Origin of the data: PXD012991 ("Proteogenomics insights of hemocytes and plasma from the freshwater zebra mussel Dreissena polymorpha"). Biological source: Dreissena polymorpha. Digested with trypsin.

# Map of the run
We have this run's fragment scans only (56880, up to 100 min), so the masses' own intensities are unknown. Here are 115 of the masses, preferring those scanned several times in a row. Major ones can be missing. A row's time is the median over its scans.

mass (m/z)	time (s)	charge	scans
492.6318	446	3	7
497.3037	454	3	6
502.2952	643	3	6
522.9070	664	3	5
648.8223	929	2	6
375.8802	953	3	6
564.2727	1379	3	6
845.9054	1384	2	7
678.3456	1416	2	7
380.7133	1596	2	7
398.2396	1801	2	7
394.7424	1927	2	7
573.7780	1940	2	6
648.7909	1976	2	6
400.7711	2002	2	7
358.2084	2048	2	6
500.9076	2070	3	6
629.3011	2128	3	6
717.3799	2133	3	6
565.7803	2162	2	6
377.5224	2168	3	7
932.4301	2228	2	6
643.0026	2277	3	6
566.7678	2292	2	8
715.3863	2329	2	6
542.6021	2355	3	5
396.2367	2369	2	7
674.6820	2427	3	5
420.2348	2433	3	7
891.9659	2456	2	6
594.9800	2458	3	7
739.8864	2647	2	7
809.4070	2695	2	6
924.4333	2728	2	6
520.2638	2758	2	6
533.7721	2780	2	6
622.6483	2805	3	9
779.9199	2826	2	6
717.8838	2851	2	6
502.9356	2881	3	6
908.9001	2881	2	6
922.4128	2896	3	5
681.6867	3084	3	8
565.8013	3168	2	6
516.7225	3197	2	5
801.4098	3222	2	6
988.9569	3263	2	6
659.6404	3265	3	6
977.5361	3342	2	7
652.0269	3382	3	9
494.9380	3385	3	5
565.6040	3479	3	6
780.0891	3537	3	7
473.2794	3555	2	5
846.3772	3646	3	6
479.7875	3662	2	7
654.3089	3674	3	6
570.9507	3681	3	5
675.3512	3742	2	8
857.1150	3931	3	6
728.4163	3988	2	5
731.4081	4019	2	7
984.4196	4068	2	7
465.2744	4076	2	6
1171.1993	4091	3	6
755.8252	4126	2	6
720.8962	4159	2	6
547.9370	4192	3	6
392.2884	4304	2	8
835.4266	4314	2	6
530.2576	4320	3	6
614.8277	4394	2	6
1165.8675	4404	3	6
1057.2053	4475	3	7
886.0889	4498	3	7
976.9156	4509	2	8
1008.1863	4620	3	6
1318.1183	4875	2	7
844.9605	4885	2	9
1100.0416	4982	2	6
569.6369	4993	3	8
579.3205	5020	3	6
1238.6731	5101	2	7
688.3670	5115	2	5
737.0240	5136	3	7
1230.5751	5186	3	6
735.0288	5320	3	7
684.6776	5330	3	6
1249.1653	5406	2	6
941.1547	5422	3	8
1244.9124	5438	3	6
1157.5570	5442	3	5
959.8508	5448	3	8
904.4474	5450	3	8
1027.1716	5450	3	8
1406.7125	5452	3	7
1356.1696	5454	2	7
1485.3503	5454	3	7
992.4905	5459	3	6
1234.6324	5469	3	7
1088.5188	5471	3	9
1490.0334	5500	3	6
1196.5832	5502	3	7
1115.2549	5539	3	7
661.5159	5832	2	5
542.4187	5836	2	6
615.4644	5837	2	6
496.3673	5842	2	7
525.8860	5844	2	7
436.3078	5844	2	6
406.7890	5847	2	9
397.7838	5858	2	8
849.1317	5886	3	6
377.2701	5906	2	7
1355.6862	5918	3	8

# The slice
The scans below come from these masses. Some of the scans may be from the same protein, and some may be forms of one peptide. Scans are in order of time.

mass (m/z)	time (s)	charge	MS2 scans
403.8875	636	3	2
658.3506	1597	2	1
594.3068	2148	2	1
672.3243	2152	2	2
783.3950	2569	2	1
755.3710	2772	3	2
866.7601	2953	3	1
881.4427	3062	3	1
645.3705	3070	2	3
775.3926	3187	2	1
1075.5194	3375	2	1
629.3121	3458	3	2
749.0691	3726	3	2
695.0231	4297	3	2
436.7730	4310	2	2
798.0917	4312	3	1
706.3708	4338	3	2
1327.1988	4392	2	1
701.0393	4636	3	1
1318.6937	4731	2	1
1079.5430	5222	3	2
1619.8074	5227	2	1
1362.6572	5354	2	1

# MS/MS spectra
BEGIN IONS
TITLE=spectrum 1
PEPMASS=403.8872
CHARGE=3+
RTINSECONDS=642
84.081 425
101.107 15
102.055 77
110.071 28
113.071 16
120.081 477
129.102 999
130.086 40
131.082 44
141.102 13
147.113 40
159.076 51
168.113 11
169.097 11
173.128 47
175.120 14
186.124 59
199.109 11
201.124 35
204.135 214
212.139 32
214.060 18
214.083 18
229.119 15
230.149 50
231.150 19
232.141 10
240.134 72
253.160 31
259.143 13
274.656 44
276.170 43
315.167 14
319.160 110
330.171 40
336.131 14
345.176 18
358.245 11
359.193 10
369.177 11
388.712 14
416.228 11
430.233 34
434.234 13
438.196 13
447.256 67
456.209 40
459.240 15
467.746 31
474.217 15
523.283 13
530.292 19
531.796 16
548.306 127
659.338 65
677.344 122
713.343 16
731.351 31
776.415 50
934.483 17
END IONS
Peak assignments:
* 147.11 = y1
* 204.14 = y2
* 319.16 = y3
* 447.26 = y4
* 548.31 = y5
* 274.66 = y5(2+)
* 677.34 = y6
* 776.42 = y7
* 388.71 = y7(2+)
* 934.48 = y9
* 467.75 = y9(2+)
* 531.80 = y10(2+)
* 276.17 = b2
* 434.23 = b4
* 129.10 = y1-H2O
* 130.09 = y1-NH3
* 186.12 = y2-H2O
* 430.23 = y4-NH3
* 530.29 = y5-H2O
* 659.34 = y6-H2O
* 330.17 = y6-H2O(2+)
* 523.28 = y10-NH3(2+)
* 259.14 = b2-NH3
* 416.23 = b4-H2O
* 131.08 = GT-CO internal
* 159.08 = GT internal
* 173.13 = TV-CO internal
* 201.12 = TV internal
* 212.14 = TK-H2O internal
* 229.12 = VE internal
* 230.15 = TK internal
* 345.18 = TKD internal
* 359.19 = ETK internal
* 474.22 = ETKD internal
* 84.08 = immonium K-NH3
* 101.11 = immonium K
* 102.06 = immonium E
* 120.08 = immonium F
Proposed sequence: FKGTVETKDGK
Match probability: 99%

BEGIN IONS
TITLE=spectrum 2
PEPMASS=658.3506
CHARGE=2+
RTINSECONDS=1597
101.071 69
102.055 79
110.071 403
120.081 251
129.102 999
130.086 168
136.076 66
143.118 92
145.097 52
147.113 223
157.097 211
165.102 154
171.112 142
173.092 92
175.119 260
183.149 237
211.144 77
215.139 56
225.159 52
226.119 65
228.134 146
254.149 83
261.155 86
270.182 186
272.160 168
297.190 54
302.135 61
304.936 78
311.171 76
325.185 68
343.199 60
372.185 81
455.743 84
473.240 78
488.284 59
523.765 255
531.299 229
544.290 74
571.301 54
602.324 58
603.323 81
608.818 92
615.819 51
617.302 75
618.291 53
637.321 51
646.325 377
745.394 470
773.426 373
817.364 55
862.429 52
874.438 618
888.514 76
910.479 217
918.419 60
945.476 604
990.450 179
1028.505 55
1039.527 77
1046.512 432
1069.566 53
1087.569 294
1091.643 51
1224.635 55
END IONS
Peak assignments:
* 147.11 = y1
* 531.30 = y4
* 646.33 = y5
* 745.39 = y6
* 874.44 = y7
* 945.48 = y8
* 473.24 = y8(2+)
* 523.77 = y9(2+)
* 608.82 = y11(2+)
* 157.10 = b2
* 270.18 = b3
* 130.09 = y1-NH3
* 1028.51 = y9-H2O
* 129.10 = a2
* 143.12 = GL-CO internal
* 145.10 = TA-CO internal
* 171.11 = GL internal
* 173.09 = TA internal
* 215.14 = LT internal
* 254.15 = GLT-H2O internal
* 272.16 = GLT internal
* 302.14 = TAE internal
* 343.20 = GLTA internal
* 102.06 = immonium E
Proposed sequence: VGLTAEVDNNRK
Match probability: 99%

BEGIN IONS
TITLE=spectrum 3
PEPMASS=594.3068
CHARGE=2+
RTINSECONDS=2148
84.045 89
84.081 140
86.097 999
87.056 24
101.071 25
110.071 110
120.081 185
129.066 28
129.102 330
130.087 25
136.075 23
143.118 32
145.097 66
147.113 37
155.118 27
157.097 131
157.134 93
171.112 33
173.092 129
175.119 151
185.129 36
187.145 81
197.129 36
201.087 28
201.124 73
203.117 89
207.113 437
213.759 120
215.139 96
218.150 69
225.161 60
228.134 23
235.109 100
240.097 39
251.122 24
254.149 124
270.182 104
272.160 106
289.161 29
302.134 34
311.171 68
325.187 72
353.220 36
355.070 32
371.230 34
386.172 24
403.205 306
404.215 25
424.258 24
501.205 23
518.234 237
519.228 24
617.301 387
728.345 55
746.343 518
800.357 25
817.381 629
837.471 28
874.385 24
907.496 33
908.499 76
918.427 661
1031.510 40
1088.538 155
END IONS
Relative to scan 2, the neutral mass is about 128.09 Da lighter. Recurring here: that scan's b2 and b3. Moved by the same mass: that scan's y4 to 403.21 (y3 here), y5 to 518.23 (y4 here), y6 to 617.30 (y5 here), y7 to 746.34 (y6 here), y8 to 817.38 (y7 here).
Peak assignments:
* 175.12 = y1
* 289.16 = y2
* 403.21 = y3
* 518.23 = y4
* 617.30 = y5
* 746.34 = y6
* 817.38 = y7
* 918.43 = y8
* 1031.51 = y9
* 1088.54 = y10
* 157.10 = b2
* 270.18 = b3
* 371.23 = b4
* 501.21 = y4-NH3
* 800.36 = y7-NH3
* 353.22 = b4-H2O
* 424.26 = b5-H2O
* 129.10 = a2
* 143.12 = GL-CO internal
* 145.10 = TA-CO internal
* 171.11 = GL internal
* 173.09 = TA internal
* 187.15 = LT-CO internal
* 197.13 = LT-H2O internal
* 201.09 = AE internal
* 215.14 = LT internal
* 254.15 = GLT-H2O internal
* 272.16 = GLT internal
* 302.13 = TAE internal
* 84.05 = immonium E-H2O
* 86.10 = immonium L/I
* 87.06 = immonium N
Proposed sequence: VGLTAEVDNNR
Match probability: 99%

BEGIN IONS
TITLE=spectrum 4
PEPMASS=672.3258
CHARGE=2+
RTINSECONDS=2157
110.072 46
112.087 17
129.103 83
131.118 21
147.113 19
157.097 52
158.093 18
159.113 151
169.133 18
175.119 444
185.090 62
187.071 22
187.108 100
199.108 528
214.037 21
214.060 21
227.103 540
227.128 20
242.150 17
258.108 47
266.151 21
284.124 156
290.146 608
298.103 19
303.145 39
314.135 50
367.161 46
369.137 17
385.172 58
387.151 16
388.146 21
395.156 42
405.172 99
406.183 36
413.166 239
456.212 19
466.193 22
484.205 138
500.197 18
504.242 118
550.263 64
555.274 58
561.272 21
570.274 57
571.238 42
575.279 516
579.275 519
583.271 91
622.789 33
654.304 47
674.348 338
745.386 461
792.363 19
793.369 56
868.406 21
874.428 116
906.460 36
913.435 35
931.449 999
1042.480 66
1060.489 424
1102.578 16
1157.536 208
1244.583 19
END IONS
Peak assignments:
* 175.12 = y1
* 290.15 = y2
* 405.17 = y3
* 504.24 = y4
* 575.28 = y5
* 674.35 = y6
* 745.39 = y7
* 874.43 = y8
* 931.45 = y9
* 1060.49 = y10
* 1157.54 = y11
* 579.28 = y11(2+)
* 1244.58 = y12
* 622.79 = y12(2+)
* 187.11 = b2
* 158.09 = y1-NH3
* 388.15 = y3-NH3
* 913.44 = y9-H2O
* 1042.48 = y10-H2O
* 570.27 = y11-H2O(2+)
* 266.15 = b3-H2O
* 159.11 = a2
* 157.10 = SP-CO internal
* 185.09 = SP internal
* 187.07 = EG internal
* 199.11 = PE-CO internal
* 227.10 = PE internal
* 242.15 = AVA internal
* 258.11 = GEA internal
* 284.12 = PEG internal
* 314.14 = SPE internal
* 387.15 = EGEA internal
* 413.17 = PEGE internal
* 484.21 = PEGEA internal
* 583.27 = PEGEAV internal
* 112.09 = immonium R-NH3
Proposed sequence: VSPEGEAVAVDDR
Match probability: 99%

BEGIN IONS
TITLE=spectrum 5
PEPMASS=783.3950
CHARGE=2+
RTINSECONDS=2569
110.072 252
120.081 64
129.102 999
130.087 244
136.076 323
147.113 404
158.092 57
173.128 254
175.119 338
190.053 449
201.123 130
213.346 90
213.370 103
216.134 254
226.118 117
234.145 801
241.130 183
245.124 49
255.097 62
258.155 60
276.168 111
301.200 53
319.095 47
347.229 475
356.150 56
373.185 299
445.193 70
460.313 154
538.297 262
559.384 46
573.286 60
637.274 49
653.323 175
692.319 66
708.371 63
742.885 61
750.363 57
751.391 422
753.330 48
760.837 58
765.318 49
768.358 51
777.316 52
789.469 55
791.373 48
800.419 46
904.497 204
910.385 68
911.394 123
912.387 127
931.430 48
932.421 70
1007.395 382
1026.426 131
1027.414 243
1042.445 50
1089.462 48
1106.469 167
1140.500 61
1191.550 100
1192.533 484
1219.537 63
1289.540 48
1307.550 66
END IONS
Peak assignments:
* 147.11 = y1
* 234.15 = y2
* 347.23 = y3
* 460.31 = y4
* 559.38 = y5
* 789.47 = y7
* 904.50 = y8
* 190.05 = b1
* 319.10 = b2
* 777.32 = b6
* 1007.40 = b8
* 1106.47 = b9
* 1219.54 = b10
* 129.10 = y1-H2O
* 130.09 = y1-NH3
* 216.13 = y2-H2O
* 255.10 = b2-CH4SO
* 1191.55 = a10
* 751.39 = precursor-CH4SO(2+)
* 445.19 = DTEV internal
Proposed sequence: [+42.0106]-M[+15.9949]ETNKDTEVILSK
Match probability: 90%
Likely interfering peptide: TRDPYYDDLYSR [z=2] - y1 175.12, b2 258.16, b3 373.19, y4 538.30, y5 653.32, b7 911.39

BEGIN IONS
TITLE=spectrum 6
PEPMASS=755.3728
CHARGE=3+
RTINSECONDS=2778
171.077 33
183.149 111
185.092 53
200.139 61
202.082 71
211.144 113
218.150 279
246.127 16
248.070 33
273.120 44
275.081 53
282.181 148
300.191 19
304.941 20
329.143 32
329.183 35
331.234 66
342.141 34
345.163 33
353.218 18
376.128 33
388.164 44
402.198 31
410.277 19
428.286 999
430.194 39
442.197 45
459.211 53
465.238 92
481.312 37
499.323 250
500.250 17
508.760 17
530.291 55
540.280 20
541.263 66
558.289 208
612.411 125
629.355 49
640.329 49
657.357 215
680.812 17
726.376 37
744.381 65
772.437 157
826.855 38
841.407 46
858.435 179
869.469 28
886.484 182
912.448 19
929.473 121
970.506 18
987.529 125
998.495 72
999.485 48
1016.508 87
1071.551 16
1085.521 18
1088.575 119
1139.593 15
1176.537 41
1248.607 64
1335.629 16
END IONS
Peak assignments:
* 218.15 = y2
* 331.23 = y3
* 428.29 = y4
* 499.32 = y5
* 612.41 = y6
* 772.44 = y7
* 886.48 = y8
* 987.53 = y9
* 1088.58 = y10
* 1248.61 = y11
* 1335.63 = y12
* 558.29 = b5
* 657.36 = b6
* 329.18 = b6(2+)
* 744.38 = b7
* 858.44 = b8
* 929.47 = b9
* 465.24 = b9(2+)
* 1016.51 = b10
* 508.76 = b10(2+)
* 1176.54 = b11
* 826.86 = b15(2+)
* 200.14 = y2-H2O
* 410.28 = y4-H2O
* 970.51 = y9-NH3
* 1071.55 = y10-NH3
* 442.20 = b4-NH3
* 540.28 = b5-H2O
* 541.26 = b5-NH3
* 640.33 = b6-NH3
* 726.38 = b7-H2O
* 841.41 = b8-NH3
* 912.45 = b9-NH3
* 998.50 = b10-H2O
* 999.49 = b10-NH3
* 680.81 = b13-H2O(2+)
* 530.29 = a5
* 183.15 = PL-CO internal
* 202.08 = SN internal
* 211.14 = PL internal
* 248.07 = SC[+57.0215] internal
* 273.12 = SNA internal
* 275.08 = NC[+57.0215] internal
* 282.18 = LAP internal
* 329.14 = DNV internal
* 353.22 = APLA internal
* 376.13 = TNC[+57.0215] internal
* 388.16 = NC[+57.0215]L internal
* 430.19 = TDNV internal
Proposed sequence: KTDNVVSNASC[+57.0215]TTNC[+57.0215]LAPLAK
Match probability: 99%

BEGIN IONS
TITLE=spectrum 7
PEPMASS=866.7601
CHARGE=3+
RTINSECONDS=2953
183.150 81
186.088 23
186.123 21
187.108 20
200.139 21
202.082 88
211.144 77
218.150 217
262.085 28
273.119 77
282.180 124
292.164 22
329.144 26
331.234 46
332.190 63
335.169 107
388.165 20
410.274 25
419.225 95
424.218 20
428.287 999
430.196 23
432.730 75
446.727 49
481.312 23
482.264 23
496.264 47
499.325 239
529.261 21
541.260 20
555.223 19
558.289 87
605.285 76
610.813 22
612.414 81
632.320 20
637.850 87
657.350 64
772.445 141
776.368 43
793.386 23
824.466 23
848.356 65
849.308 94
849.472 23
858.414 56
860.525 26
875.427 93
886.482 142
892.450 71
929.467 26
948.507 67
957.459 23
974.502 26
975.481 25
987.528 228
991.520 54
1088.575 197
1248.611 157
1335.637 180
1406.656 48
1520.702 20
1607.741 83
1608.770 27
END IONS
Peak assignments:
* 218.15 = y2
* 331.23 = y3
* 428.29 = y4
* 499.33 = y5
* 612.41 = y6
* 772.45 = y7
* 886.48 = y8
* 987.53 = y9
* 1088.58 = y10
* 1248.61 = y11
* 1335.64 = y12
* 1520.70 = y14
* 1607.74 = y15
* 335.17 = b2
* 793.39 = b6
* 892.45 = b7
* 446.73 = b7(2+)
* 991.52 = b8
* 496.26 = b8(2+)
* 632.32 = b11(2+)
* 200.14 = y2-H2O
* 410.27 = y4-H2O
* 875.43 = b7-NH3
* 974.50 = b8-NH3
* 183.15 = PL-CO internal
* 186.09 = NA internal
* 187.11 = VS internal
* 202.08 = SN internal
* 211.14 = PL internal
* 262.09 = C[+57.0215]T internal
* 273.12 = SNA internal
* 282.18 = LAP internal
* 329.14 = DNV internal
* 388.17 = NC[+57.0215]L internal
* 430.20 = TDNV internal
Proposed sequence: YK[+43.0058]KTDNVVSNASC[+57.0215]TTNC[+57.0215]LAPLAK
Match probability: 50%
Other contenders: YKK[+43.0058]TDNVVSNASC[+57.0215]TTNC[+57.0215]LAPLAK [40%]
The fragments leave the site open.

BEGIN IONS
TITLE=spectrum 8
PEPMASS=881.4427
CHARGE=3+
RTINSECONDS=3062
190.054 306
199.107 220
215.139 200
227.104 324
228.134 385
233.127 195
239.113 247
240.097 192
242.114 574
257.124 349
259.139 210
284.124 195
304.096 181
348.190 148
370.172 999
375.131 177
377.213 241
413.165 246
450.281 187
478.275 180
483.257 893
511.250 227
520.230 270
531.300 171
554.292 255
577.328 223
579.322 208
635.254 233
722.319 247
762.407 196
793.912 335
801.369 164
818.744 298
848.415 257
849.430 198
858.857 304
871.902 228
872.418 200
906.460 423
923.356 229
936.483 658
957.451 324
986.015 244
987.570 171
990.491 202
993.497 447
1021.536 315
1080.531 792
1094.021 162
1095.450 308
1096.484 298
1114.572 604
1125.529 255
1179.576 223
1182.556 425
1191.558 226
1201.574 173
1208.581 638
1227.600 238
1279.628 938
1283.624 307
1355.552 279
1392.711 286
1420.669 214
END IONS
Peak assignments:
* 531.30 = y4
* 793.91 = y14(2+)
* 936.48 = y17(2+)
* 986.02 = y18(2+)
* 1021.54 = y19(2+)
* 1114.57 = y21(2+)
* 1227.60 = y23(2+)
* 818.74 = y23(3+)
Proposed sequence: VSPEGEAVAVDDRVGLTAEVDNNRK picked at isotope +2
Match probability: 90%

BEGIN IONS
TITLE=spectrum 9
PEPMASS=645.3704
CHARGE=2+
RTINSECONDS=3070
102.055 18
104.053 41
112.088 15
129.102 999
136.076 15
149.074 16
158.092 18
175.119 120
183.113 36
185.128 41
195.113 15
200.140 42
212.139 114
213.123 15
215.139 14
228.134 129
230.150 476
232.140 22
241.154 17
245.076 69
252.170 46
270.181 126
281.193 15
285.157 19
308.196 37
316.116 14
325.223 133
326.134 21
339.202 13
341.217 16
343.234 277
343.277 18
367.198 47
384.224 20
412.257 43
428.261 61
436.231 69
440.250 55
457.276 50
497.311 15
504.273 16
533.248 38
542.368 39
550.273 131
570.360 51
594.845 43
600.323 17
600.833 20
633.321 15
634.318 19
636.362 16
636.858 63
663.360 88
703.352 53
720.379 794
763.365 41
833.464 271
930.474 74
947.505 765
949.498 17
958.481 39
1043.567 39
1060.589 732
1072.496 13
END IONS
Peak assignments:
* 175.12 = y1
* 232.14 = y2
* 436.23 = y4
* 550.27 = y5
* 663.36 = y6
* 720.38 = y7
* 833.46 = y8
* 947.51 = y9
* 1060.59 = y10
* 594.85 = y11(2+)
* 230.15 = b2
* 343.23 = b3
* 457.28 = b4
* 570.36 = b5
* 158.09 = y1-NH3
* 533.25 = y5-NH3
* 703.35 = y7-NH3
* 930.47 = y9-NH3
* 1043.57 = y10-NH3
* 212.14 = b2-H2O
* 213.12 = b2-NH3
* 325.22 = b3-H2O
* 440.25 = b4-NH3
* 542.37 = a5
* 636.36 = precursor-H2O(2+)
* 636.86 = precursor-NH3(2+)
* 200.14 = IN-CO internal
* 228.13 = IN internal
* 285.16 = NIG internal
* 341.22 = INI internal
* 112.09 = immonium R-NH3
Proposed sequence: TKINIGINGFGR
Match probability: 99%

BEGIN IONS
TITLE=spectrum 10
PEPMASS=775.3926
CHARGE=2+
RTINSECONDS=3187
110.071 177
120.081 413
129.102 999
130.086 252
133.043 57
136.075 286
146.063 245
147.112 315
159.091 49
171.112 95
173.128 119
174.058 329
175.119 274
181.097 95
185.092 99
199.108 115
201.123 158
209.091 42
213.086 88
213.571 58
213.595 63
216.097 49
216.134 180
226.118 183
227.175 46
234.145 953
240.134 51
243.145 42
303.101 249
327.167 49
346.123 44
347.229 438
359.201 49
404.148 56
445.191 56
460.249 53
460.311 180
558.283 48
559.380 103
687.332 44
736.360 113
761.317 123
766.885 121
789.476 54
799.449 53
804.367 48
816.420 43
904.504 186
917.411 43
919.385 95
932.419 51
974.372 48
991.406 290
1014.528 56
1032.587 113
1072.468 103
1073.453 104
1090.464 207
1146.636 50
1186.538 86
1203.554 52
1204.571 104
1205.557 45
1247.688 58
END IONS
Compared with scan 5, this peptide measures about 16.00 Da lighter. Shared peaks include scan 5's y1, y2, y3, y4, y5, y7 and y8. Shifted by that mass: that scan's b6 to 761.32, b8 to 991.41, b9 to 1090.46, b10 to 1203.55.
Peak assignments:
* 147.11 = y1
* 234.15 = y2
* 347.23 = y3
* 460.31 = y4
* 559.38 = y5
* 789.48 = y7
* 904.50 = y8
* 1032.59 = y9
* 1146.64 = y10
* 1247.69 = y11
* 174.06 = b1
* 303.10 = b2
* 404.15 = b3
* 761.32 = b6
* 991.41 = b8
* 1090.46 = b9
* 1203.55 = b10
* 129.10 = y1-H2O
* 130.09 = y1-NH3
* 216.13 = y2-H2O
* 974.37 = b8-NH3
* 1072.47 = b9-H2O
* 1073.45 = b9-NH3
* 1186.54 = b10-NH3
* 146.06 = a1
* 766.89 = precursor-NH3(2+)
* 173.13 = LS-CO internal
* 201.12 = LS internal
* 216.10 = TN internal
* 227.18 = IL internal
* 243.15 = NK internal
* 346.12 = DTE internal
* 445.19 = DTEV internal
Proposed sequence: [+42.0106]-METNKDTEVILSK
Match probability: 99%

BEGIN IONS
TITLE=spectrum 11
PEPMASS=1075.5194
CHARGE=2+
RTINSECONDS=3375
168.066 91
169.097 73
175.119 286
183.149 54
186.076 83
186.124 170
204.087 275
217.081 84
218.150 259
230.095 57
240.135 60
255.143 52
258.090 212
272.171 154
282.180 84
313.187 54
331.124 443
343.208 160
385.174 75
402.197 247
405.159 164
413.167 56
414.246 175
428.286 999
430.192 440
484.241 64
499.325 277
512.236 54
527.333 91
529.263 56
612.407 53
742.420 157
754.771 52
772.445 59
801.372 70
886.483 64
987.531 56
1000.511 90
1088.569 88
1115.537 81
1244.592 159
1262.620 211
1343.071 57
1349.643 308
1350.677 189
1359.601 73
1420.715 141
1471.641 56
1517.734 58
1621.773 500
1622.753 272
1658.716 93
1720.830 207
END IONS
Relative to scan 6, the neutral mass is about 114.07 Da lighter. Shared peaks include that scan's y2, y4, y5, y6, y7, y8, y9 and y10.
Peak assignments:
* 218.15 = y2
* 428.29 = y4
* 499.33 = y5
* 612.41 = y6
* 772.45 = y7
* 886.48 = y8
* 987.53 = y9
* 1088.57 = y10
* 1262.62 = y11
* 1349.64 = y12
* 1621.77 = y15
* 1720.83 = y16
* 217.08 = b2
* 331.12 = b3
* 430.19 = b4
* 529.26 = b5
* 801.37 = b8
* 1244.59 = y11-H2O
* 413.17 = b4-NH3
* 512.24 = b5-NH3
* 402.20 = a4
* 169.10 = AP internal
* 282.18 = LAP internal
* 313.19 = NVV internal
Proposed sequence: TDNVVSNASC[+71.0371]TTNC[+57.0215]LAPLAK
Match probability: 90%

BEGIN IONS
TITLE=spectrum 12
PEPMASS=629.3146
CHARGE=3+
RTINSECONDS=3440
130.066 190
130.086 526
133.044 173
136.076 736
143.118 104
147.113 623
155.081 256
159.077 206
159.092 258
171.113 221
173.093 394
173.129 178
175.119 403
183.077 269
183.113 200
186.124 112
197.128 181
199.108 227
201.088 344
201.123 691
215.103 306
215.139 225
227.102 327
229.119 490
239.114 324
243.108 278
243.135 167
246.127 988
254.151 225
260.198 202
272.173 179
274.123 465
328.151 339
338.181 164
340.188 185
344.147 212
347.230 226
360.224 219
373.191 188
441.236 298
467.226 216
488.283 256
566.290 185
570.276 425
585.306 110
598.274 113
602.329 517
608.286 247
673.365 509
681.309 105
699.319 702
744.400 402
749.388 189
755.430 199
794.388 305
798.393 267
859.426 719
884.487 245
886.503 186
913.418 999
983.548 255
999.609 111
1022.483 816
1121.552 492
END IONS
Peak assignments:
* 147.11 = y1
* 360.22 = y3
* 488.28 = y4
* 602.33 = y5
* 673.37 = y6
* 744.40 = y7
* 859.43 = y8
* 199.11 = b2
* 328.15 = b3
* 441.24 = b4
* 570.28 = b5
* 699.32 = b6
* 798.39 = b7
* 913.42 = b8
* 130.09 = y1-NH3
* 585.31 = y5-NH3
* 681.31 = b6-H2O
* 171.11 = a2
* 340.19 = PEL internal
* 344.15 = EVD internal
* 598.27 = PELEE internal
Proposed sequence: TPELEEVDIDAANQNVK picked at isotope +1
Match probability: 99%

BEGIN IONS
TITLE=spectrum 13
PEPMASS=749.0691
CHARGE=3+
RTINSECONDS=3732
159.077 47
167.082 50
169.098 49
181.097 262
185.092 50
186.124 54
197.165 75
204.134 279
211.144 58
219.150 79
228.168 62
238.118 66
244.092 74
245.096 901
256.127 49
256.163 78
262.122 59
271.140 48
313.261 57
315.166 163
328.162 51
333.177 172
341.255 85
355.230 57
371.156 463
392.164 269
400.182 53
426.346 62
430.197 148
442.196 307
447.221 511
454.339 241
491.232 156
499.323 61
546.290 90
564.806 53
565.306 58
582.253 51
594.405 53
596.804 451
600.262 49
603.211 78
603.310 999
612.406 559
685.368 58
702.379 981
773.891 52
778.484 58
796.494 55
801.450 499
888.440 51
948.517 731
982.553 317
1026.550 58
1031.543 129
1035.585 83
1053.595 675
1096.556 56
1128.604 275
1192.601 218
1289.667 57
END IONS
Peak assignments:
* 204.13 = y2
* 333.18 = y3
* 447.22 = y4
* 546.29 = y5
* 603.31 = y6
* 702.38 = y7
* 801.45 = y8
* 948.52 = y9
* 1192.60 = y11
* 596.80 = y11(2+)
* 228.17 = b2
* 341.26 = b3
* 454.34 = b4
* 612.41 = b6
* 355.23 = b7(2+)
* 796.49 = b8
* 982.55 = b10
* 1053.60 = b11
* 186.12 = y2-H2O
* 315.17 = y3-H2O
* 430.20 = y4-NH3
* 1128.60 = y11-CH4SO
* 564.81 = y11-CH4SO(2+)
* 211.14 = b2-NH3
* 778.48 = b8-H2O
* 1035.59 = b11-H2O
* 313.26 = a3
* 426.35 = a4
* 159.08 = SA internal
* 167.08 = PS-H2O internal
* 169.10 = AP internal
* 185.09 = PS internal
* 238.12 = SAP-H2O internal
* 244.09 = NE internal
* 245.10 = PM[+15.9949] internal
* 256.13 = SAP internal
* 271.14 = GVN internal
* 371.16 = PSAD internal
* 392.16 = PM[+15.9949]F internal
* 400.18 = GVNE internal
* 442.20 = PSADA internal
* 491.23 = PM[+15.9949]FV internal
* 565.31 = y11-CH4SO(2+)+i
Proposed sequence: KVIISAPSADAPM[+15.9949]FVVGVNEGK
Match probability: 99%

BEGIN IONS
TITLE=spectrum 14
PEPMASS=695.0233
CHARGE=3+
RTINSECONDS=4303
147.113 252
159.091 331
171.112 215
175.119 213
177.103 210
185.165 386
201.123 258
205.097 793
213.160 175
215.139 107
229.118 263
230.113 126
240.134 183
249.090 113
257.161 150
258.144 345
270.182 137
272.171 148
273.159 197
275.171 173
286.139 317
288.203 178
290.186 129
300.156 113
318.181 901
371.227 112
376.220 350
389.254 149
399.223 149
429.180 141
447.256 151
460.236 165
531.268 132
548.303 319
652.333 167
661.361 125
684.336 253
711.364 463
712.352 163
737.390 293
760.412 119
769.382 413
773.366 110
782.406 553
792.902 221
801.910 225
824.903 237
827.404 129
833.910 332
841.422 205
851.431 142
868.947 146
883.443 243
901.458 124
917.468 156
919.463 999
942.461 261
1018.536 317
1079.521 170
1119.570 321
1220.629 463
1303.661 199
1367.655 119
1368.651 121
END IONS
Peak assignments:
* 147.11 = y1
* 275.17 = y2
* 376.22 = y3
* 447.26 = y4
* 548.30 = y5
* 711.36 = y6
* 782.41 = y7
* 919.46 = y8
* 460.24 = y8(2+)
* 1018.54 = y9
* 1119.57 = y10
* 1220.63 = y11
* 1367.66 = y12
* 684.34 = y12(2+)
* 769.38 = y14(2+)
* 833.91 = y15(2+)
* 883.44 = y16(2+)
* 205.10 = b2
* 318.18 = b3
* 257.16 = y2-H2O
* 258.14 = y2-NH3
* 901.46 = y8-H2O
* 1303.66 = y12-CH4SO
* 652.33 = y12-CH4SO(2+)
* 737.39 = y14-CH4SO(2+)
* 801.91 = y15-CH4SO(2+)
* 824.90 = y15-H2O(2+)
* 177.10 = a2
* 290.19 = a3
* 171.11 = GI internal
* 185.17 = IV-CO internal
* 201.12 = TV internal
* 213.16 = IV internal
* 229.12 = VE internal
* 230.11 = TQ internal
* 249.09 = M[+15.9949]T internal
* 270.18 = GIV internal
* 286.14 = VEG internal
* 300.16 = EGL internal
* 399.22 = GIVE internal
* 1368.65 = y12+i
Proposed sequence: FGIVEGLM[+15.9949]TTVHAYTATQK
Match probability: 99%

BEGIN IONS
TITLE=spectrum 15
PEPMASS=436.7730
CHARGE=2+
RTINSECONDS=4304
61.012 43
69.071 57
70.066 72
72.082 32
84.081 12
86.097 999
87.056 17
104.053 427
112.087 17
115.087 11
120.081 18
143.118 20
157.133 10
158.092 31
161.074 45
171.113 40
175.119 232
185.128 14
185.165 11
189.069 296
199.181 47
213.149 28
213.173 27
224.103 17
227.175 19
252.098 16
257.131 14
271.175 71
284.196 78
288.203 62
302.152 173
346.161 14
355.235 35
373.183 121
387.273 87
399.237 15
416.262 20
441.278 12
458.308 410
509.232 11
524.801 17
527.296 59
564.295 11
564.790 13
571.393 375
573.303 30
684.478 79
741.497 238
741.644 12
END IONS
Peak assignments:
* 175.12 = y1
* 288.20 = y2
* 387.27 = y3
* 741.50 = y6
* 158.09 = y1-NH3
* 271.18 = y2-NH3
* 355.24 = IQL internal
* 72.08 = immonium V
* 86.10 = immonium L/I
* 104.05 = immonium M
* 112.09 = immonium R-NH3
Proposed sequence: MIQLVLR
Match probability: 75%

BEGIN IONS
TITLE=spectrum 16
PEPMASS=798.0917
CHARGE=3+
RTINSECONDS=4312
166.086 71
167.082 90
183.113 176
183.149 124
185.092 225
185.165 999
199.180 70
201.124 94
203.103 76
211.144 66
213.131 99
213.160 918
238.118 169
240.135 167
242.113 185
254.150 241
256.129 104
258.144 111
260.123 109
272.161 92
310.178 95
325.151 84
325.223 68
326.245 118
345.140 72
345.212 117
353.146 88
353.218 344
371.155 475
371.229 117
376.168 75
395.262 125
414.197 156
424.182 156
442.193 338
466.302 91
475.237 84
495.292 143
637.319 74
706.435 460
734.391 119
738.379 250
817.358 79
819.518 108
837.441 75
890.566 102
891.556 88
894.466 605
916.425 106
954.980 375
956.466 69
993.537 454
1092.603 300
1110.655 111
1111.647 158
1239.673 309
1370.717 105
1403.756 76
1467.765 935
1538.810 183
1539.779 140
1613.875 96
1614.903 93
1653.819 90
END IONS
Peak assignments:
* 310.18 = y2
* 495.29 = y4
* 738.38 = y6
* 837.44 = y7
* 894.47 = y8
* 993.54 = y9
* 1092.60 = y10
* 1239.67 = y11
* 1370.72 = y12
* 1467.77 = y13
* 734.39 = y13(2+)
* 1538.81 = y14
* 1653.82 = y15
* 954.98 = y18(2+)
* 213.16 = b2
* 326.25 = b3
* 395.26 = b4-H2O
* 466.30 = b5-H2O
* 185.17 = a2
* 167.08 = PS-H2O internal
* 183.11 = IS-H2O internal
* 185.09 = PS internal
* 201.12 = IS internal
* 238.12 = SAP-H2O internal
* 254.15 = ISA-H2O internal
* 256.13 = SAP internal
* 272.16 = ISA internal
* 345.14 = SADA internal
* 371.16 = PSAD internal
* 376.17 = PMF internal
* 442.19 = PSADA internal
* 475.24 = PMFV internal
Proposed sequence: VIISAPSADAPMFVVGVNEGKYK
Match probability: 99%

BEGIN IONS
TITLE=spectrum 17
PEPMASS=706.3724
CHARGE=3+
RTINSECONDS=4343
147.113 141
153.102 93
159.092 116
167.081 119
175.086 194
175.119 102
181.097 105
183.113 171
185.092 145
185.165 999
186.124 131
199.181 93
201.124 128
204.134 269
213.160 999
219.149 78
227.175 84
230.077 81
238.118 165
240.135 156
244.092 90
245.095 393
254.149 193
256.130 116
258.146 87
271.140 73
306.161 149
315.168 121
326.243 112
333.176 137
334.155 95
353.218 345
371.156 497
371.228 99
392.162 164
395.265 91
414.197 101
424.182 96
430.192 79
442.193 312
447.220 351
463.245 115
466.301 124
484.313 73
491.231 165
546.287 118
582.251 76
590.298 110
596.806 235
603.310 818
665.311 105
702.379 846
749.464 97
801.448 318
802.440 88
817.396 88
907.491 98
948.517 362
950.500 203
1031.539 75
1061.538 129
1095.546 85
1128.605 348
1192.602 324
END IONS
Relative to scan 13, this peptide measures about 128.09 Da lighter. Shared peaks include scan 13's y4, y5, y6, y7, y8, y9, y11 and y11(2+). Shifted by that mass: scan 13's b3 to 213.16 (b2 here), b4 to 326.24 (b3 here), b6 to 484.31 (b5 here).
Peak assignments:
* 147.11 = y1
* 204.13 = y2
* 333.18 = y3
* 447.22 = y4
* 546.29 = y5
* 603.31 = y6
* 702.38 = y7
* 801.45 = y8
* 948.52 = y9
* 1095.55 = y10
* 1192.60 = y11
* 596.81 = y11(2+)
* 817.40 = y16(2+)
* 213.16 = b2
* 326.24 = b3
* 484.31 = b5
* 186.12 = y2-H2O
* 315.17 = y3-H2O
* 430.19 = y4-NH3
* 1128.61 = y11-CH4SO
* 395.27 = b4-H2O
* 466.30 = b5-H2O
* 907.49 = b10-H2O
* 185.17 = a2
* 167.08 = PS-H2O internal
* 183.11 = IS-H2O internal
* 185.09 = PS internal
* 199.18 = II-CO internal
* 201.12 = IS internal
* 227.18 = II internal
* 238.12 = SAP-H2O internal
* 244.09 = NE internal
* 245.10 = PM[+15.9949] internal
* 256.13 = SAP internal
* 271.14 = GVN internal
* 371.16 = PSAD internal
* 392.16 = PM[+15.9949]F internal
* 442.19 = PSADA internal
* 491.23 = PM[+15.9949]FV internal
* 590.30 = PM[+15.9949]FVV internal
Proposed sequence: VIISAPSADAPM[+15.9949]FVVGVNEGK
Match probability: 99%

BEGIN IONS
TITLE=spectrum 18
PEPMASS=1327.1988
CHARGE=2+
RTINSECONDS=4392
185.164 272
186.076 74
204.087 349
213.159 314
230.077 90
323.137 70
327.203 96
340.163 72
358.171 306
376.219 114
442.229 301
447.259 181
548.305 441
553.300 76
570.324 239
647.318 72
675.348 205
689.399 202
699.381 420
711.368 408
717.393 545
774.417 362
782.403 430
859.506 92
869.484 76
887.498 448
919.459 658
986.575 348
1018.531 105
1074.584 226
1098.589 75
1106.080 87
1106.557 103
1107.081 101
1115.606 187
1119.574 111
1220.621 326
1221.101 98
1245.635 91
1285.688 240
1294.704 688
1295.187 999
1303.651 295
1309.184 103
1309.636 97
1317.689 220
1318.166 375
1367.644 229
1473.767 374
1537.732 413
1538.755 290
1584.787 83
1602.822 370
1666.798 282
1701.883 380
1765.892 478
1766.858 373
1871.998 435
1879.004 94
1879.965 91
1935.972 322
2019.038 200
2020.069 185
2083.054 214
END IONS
Peak assignments:
* 376.22 = y3
* 447.26 = y4
* 548.31 = y5
* 711.37 = y6
* 782.40 = y7
* 919.46 = y8
* 1018.53 = y9
* 1119.57 = y10
* 1220.62 = y11
* 1367.64 = y12
* 1666.80 = y15
* 1765.89 = y16
* 1935.97 = y18
* 2083.05 = y19
* 1106.08 = y20(2+)
* 213.16 = b2
* 327.20 = b3
* 442.23 = b4
* 570.32 = b5
* 717.39 = b6
* 774.42 = b7
* 887.50 = b8
* 986.58 = b9
* 1115.61 = b10
* 1473.77 = y14-CH4SO
* 1602.82 = y15-CH4SO
* 1701.88 = y16-CH4SO
* 553.30 = b5-NH3
* 699.38 = b6-H2O
* 869.48 = b8-H2O
* 1098.59 = b10-NH3
* 185.16 = a2
* 689.40 = a6
* 859.51 = a8
* 1317.69 = precursor-H2O(2+)
* 1318.17 = precursor-NH3(2+)
* 230.08 = ND internal
* 358.17 = NDK internal
Proposed sequence: VINDKFGIVEGLM[+15.9949]TTVHAYTATQK picked at isotope +1
Match probability: 99%

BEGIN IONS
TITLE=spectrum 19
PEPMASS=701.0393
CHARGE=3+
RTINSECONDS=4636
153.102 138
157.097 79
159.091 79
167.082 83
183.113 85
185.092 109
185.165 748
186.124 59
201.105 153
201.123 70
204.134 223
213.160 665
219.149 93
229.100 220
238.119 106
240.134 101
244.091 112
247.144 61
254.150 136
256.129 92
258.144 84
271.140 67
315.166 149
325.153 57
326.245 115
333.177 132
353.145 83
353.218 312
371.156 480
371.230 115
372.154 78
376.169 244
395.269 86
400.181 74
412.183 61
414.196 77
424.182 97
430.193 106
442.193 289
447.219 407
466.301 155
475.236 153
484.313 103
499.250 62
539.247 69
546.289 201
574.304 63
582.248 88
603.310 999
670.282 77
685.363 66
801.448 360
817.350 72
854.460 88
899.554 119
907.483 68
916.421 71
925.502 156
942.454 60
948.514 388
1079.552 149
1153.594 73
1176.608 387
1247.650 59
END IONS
Compared with scan 17, the neutral mass is about 16.00 Da lighter. Shared peaks include scan 17's b5, y2, y3, y4, y5, y6, y8 and y9. Shifted by that mass: scan 17's y10 to 1079.55, y11 to 1176.61.
Peak assignments:
* 204.13 = y2
* 333.18 = y3
* 447.22 = y4
* 546.29 = y5
* 603.31 = y6
* 801.45 = y8
* 948.51 = y9
* 1079.55 = y10
* 1176.61 = y11
* 1247.65 = y12
* 213.16 = b2
* 326.25 = b3
* 484.31 = b5
* 854.46 = b9
* 925.50 = b10
* 1153.59 = b12
* 186.12 = y2-H2O
* 315.17 = y3-H2O
* 430.19 = y4-NH3
* 395.27 = b4-H2O
* 466.30 = b5-H2O
* 907.48 = b10-H2O
* 185.17 = a2
* 157.10 = VG internal
* 167.08 = PS-H2O internal
* 183.11 = IS-H2O internal
* 185.09 = PS internal
* 201.11 = PM-CO internal
* 201.12 = IS internal
* 219.15 = FV-CO internal
* 229.10 = PM internal
* 238.12 = SAP-H2O internal
* 244.09 = NE internal
* 247.14 = FV internal
* 256.13 = SAP internal
* 271.14 = GVN internal
* 371.16 = PSAD internal
* 376.17 = PMF internal
* 400.18 = GVNE internal
* 442.19 = PSADA internal
* 475.24 = PMFV internal
* 539.25 = PSADAP internal
* 574.30 = PMFVV internal
Proposed sequence: VIISAPSADAPMFVVGVNEGK
Match probability: 99%

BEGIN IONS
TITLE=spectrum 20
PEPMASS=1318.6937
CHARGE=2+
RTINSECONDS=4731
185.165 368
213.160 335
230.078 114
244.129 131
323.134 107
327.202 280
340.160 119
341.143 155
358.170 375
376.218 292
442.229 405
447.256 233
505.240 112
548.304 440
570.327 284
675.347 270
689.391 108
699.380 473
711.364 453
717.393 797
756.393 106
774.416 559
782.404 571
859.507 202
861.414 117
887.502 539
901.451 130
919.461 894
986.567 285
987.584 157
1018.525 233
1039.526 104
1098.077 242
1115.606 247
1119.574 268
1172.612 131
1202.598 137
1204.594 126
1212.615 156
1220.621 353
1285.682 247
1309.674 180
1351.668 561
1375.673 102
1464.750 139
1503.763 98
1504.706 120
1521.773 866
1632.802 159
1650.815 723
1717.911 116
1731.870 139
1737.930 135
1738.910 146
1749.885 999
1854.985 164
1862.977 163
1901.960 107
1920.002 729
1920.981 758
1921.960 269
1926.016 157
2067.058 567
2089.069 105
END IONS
Compared with scan 14, this peptide measures about 553.32 Da heavier. Recurring here: scan 14's y4, y5, y6, y7, y8, y9, y10 and y11.
Peak assignments:
* 376.22 = y3
* 447.26 = y4
* 548.30 = y5
* 711.36 = y6
* 782.40 = y7
* 919.46 = y8
* 1018.53 = y9
* 1119.57 = y10
* 1220.62 = y11
* 1351.67 = y12
* 1464.75 = y13
* 1521.77 = y14
* 1650.82 = y15
* 1749.89 = y16
* 1862.98 = y17
* 1920.00 = y18
* 2067.06 = y19
* 1098.08 = y20(2+)
* 1212.62 = y22(2+)
* 213.16 = b2
* 327.20 = b3
* 442.23 = b4
* 570.33 = b5
* 717.39 = b6
* 774.42 = b7
* 887.50 = b8
* 986.57 = b9
* 1115.61 = b10
* 1717.91 = b16
* 1854.99 = b17
* 1926.02 = b18
* 2089.07 = b19
* 901.45 = y8-H2O
* 1503.76 = y14-H2O
* 1632.80 = y15-H2O
* 1731.87 = y16-H2O
* 1901.96 = y18-H2O
* 699.38 = b6-H2O
* 756.39 = b7-H2O
* 185.17 = a2
* 859.51 = a8
* 1309.67 = precursor-H2O(2+)
* 230.08 = ND internal
* 244.13 = DK internal
* 358.17 = NDK internal
* 505.24 = NDKF internal
Proposed sequence: VINDKFGIVEGLMTTVHAYTATQK
Match probability: 99%

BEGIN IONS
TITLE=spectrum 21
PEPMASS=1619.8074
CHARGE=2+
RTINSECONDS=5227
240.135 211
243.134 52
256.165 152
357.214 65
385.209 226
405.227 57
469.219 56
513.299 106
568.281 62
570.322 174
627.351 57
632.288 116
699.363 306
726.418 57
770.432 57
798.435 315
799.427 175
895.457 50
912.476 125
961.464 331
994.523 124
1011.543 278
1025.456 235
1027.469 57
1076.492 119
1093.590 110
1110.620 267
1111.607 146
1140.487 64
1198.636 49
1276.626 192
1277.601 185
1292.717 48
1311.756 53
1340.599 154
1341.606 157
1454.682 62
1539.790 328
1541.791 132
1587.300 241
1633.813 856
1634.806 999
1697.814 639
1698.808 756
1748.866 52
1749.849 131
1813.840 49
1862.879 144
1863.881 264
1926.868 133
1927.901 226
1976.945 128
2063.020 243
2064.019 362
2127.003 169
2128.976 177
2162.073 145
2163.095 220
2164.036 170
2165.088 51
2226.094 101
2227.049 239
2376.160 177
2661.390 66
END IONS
Peak assignments:
* 469.22 = y3
* 632.29 = y4
* 1025.46 = y7
* 1140.49 = y8
* 1340.60 = y10
* 1697.81 = y13
* 1926.87 = y15
* 2127.00 = y17
* 2226.09 = y18
* 256.17 = b3
* 385.21 = b4
* 513.30 = b5
* 570.32 = b6
* 699.36 = b7
* 798.44 = b8
* 912.48 = b9
* 1011.54 = b10
* 1110.62 = b11
* 1539.79 = b15
* 405.23 = y3-CH4SO
* 961.46 = y7-CH4SO
* 1076.49 = y8-CH4SO
* 1633.81 = y13-CH4SO
* 1862.88 = y15-CH4SO
* 2162.07 = y18-CH4SO
* 895.46 = b9-NH3
* 994.52 = b10-NH3
* 1093.59 = b11-NH3
* 1292.72 = b13-H2O
* 357.21 = a4
* 1341.61 = y10+i
* 1634.81 = y13-CH4SO+i
* 1698.81 = y13+i
* 1863.88 = y15-CH4SO+i
Proposed sequence: AALEKGEVNVVSINDPFISLDYMVYM[+15.9949]FR picked at isotope +2
Match probability: 99%

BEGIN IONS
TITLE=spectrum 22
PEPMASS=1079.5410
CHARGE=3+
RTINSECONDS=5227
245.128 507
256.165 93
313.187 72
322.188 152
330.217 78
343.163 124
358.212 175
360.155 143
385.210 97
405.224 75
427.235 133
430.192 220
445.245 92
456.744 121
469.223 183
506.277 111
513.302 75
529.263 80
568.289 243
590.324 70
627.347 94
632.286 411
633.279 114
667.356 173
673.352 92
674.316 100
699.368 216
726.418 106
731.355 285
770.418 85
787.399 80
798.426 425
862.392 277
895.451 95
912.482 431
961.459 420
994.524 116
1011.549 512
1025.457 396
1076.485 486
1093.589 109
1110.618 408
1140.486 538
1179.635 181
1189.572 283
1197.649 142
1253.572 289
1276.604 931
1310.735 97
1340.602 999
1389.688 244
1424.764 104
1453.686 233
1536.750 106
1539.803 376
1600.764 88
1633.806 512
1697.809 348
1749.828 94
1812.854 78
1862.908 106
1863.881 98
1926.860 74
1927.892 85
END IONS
Peak assignments:
* 322.19 = y2
* 469.22 = y3
* 632.29 = y4
* 731.36 = y5
* 862.39 = y6
* 1025.46 = y7
* 1140.49 = y8
* 1253.57 = y9
* 1340.60 = y10
* 1453.69 = y11
* 1600.76 = y12
* 1697.81 = y13
* 256.17 = b3
* 385.21 = b4
* 513.30 = b5
* 699.37 = b7
* 912.48 = b9
* 456.74 = b9(2+)
* 1011.55 = b10
* 506.28 = b10(2+)
* 1110.62 = b11
* 1197.65 = b12
* 1310.74 = b13
* 1424.76 = b14
* 1539.80 = b15
* 405.22 = y3-CH4SO
* 568.29 = y4-CH4SO
* 667.36 = y5-CH4SO
* 961.46 = y7-CH4SO
* 1076.49 = y8-CH4SO
* 1189.57 = y9-CH4SO
* 1276.60 = y10-CH4SO
* 1389.69 = y11-CH4SO
* 1536.75 = y12-CH4SO
* 1633.81 = y13-CH4SO
* 895.45 = b9-NH3
* 994.52 = b10-NH3
* 1093.59 = b11-NH3
* 1179.64 = b12-H2O
* 590.32 = b12-H2O(2+)
* 245.13 = PF internal
* 313.19 = VNV internal
* 343.16 = EVN internal
* 358.21 = PFI internal
* 360.16 = DPF internal
* 430.19 = SIND internal
* 445.25 = PFIS internal
* 673.35 = PFISLD internal
Proposed sequence: AALEKGEVNVVSINDPFISLDYMVYM[+15.9949]FR
Match probability: 99%

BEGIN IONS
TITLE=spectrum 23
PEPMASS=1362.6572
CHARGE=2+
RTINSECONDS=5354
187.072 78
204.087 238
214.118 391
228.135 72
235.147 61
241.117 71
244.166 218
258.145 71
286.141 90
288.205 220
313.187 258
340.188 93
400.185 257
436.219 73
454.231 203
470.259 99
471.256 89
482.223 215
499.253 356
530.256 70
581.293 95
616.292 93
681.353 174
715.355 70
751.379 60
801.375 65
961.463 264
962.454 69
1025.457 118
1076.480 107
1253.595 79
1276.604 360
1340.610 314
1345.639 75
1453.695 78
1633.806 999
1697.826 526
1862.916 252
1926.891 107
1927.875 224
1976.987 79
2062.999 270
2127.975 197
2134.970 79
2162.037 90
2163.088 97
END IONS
Compared with scan 22, this peptide measures about 512.30 Da lighter. Recurring here: scan 22's y7, y10, y11 and y13. Moved by the same mass: scan 22's b7 to 187.07 (b2 here), b9 to 400.19 (b4 here), b10 to 499.25 (b5 here).
Peak assignments:
* 616.29 = y4
* 715.36 = y5
* 1025.46 = y7
* 1340.61 = y10
* 1453.70 = y11
* 1697.83 = y13
* 1926.89 = y15
* 187.07 = b2
* 286.14 = b3
* 400.19 = b4
* 499.25 = b5
* 1862.92 = b17
* 961.46 = y7-CH4SO
* 1276.60 = y10-CH4SO
* 1633.81 = y13-CH4SO
* 2063.00 = y17-CH4SO
* 482.22 = b5-NH3
* 581.29 = b6-NH3
* 258.15 = a3
* 471.26 = a5
* 313.19 = VNV internal
Proposed sequence: GEVNVVSINDPFISLDYM[+15.9949]VYMFR
Match probability: 99%

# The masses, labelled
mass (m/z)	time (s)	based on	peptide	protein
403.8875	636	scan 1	FKGTVETKDGK	Glyceraldehyde-3-phosphate dehydrogenase (A0A9D4GTI0)
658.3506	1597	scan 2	VGLTAEVDNNRK	Uncharacterized protein (A0A9D4RFA4)
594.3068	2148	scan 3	VGLTAEVDNNR	Uncharacterized protein (A0A9D4RFA4)
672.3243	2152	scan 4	VSPEGEAVAVDDR	Uncharacterized protein (A0A9D4RFA4)
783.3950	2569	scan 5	[+42.0106]-M[+15.9949]ETNKDTEVILSK	Uncharacterized protein (A0A9D4RFA4)
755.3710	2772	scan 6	KTDNVVSNASC[+57.0215]TTNC[+57.0215]LAPLAK	Glyceraldehyde-3-phosphate dehydrogenase (A0A9D4GTI0)
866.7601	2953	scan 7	YK[+43.0058]KTDNVVSNASC[+57.0215]TTNC[+57.0215]LAPLAK (site uncertain)	Glyceraldehyde-3-phosphate dehydrogenase (A0A9D4GTI0)
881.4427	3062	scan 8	VSPEGEAVAVDDRVGLTAEVDNNRK picked at isotope +2	Uncharacterized protein (A0A9D4RFA4)
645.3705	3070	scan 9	TKINIGINGFGR	Glyceraldehyde-3-phosphate dehydrogenase (A0A9D4GTI0)
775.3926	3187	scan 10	[+42.0106]-METNKDTEVILSK	Uncharacterized protein (A0A9D4RFA4)
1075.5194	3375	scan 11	TDNVVSNASC[+71.0371]TTNC[+57.0215]LAPLAK	Glyceraldehyde-3-phosphate dehydrogenase (A0A9D4GTI0)
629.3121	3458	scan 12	TPELEEVDIDAANQNVK picked at isotope +1	Uncharacterized protein (A0A9D4RFA4)
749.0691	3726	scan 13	KVIISAPSADAPM[+15.9949]FVVGVNEGK	Glyceraldehyde-3-phosphate dehydrogenase (A0A9D4GTI0)
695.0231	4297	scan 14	FGIVEGLM[+15.9949]TTVHAYTATQK	Glyceraldehyde-3-phosphate dehydrogenase (A0A9D4GTI0)
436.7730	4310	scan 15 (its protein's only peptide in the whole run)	MIQLVLR (uncertain)	Uncharacterized protein (A0A9D4MNV1), if the peptide is right (rests on one peptide)
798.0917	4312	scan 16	VIISAPSADAPMFVVGVNEGKYK	Glyceraldehyde-3-phosphate dehydrogenase (A0A9D4GTI0)
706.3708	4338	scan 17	VIISAPSADAPM[+15.9949]FVVGVNEGK	Glyceraldehyde-3-phosphate dehydrogenase (A0A9D4GTI0)
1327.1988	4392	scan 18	VINDKFGIVEGLM[+15.9949]TTVHAYTATQK picked at isotope +1	Glyceraldehyde-3-phosphate dehydrogenase (A0A9D4GTI0)
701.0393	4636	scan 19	VIISAPSADAPMFVVGVNEGK	Glyceraldehyde-3-phosphate dehydrogenase (A0A9D4GTI0)
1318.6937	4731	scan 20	VINDKFGIVEGLMTTVHAYTATQK	Glyceraldehyde-3-phosphate dehydrogenase (A0A9D4GTI0)
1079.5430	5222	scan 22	AALEKGEVNVVSINDPFISLDYMVYM[+15.9949]FR	Glyceraldehyde-3-phosphate dehydrogenase (A0A9D4GTI0)
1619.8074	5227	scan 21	AALEKGEVNVVSINDPFISLDYMVYM[+15.9949]FR picked at isotope +2	Glyceraldehyde-3-phosphate dehydrogenase (A0A9D4GTI0)
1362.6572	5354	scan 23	GEVNVVSINDPFISLDYM[+15.9949]VYMFR	Glyceraldehyde-3-phosphate dehydrogenase (A0A9D4GTI0)

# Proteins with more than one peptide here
- Scans 1, 6, 7, 9, 11, 13, 14, 16, 17, 18, 19, 20, 21, 22 and 23: 12 peptides of Glyceraldehyde-3-phosphate dehydrogenase (DPMN_123012, A0A9D4GTI0). These scans cover residues 2-13, 21-48, 56-66 and 118-186 of its 337 residues.
- Scans 2, 3, 4, 5, 8, 10 and 12: 6 peptides of Uncharacterized protein (DPMN_027211, A0A9D4RFA4). These scans cover residues 1-13, 84-100 and 104-128 of its 147 residues.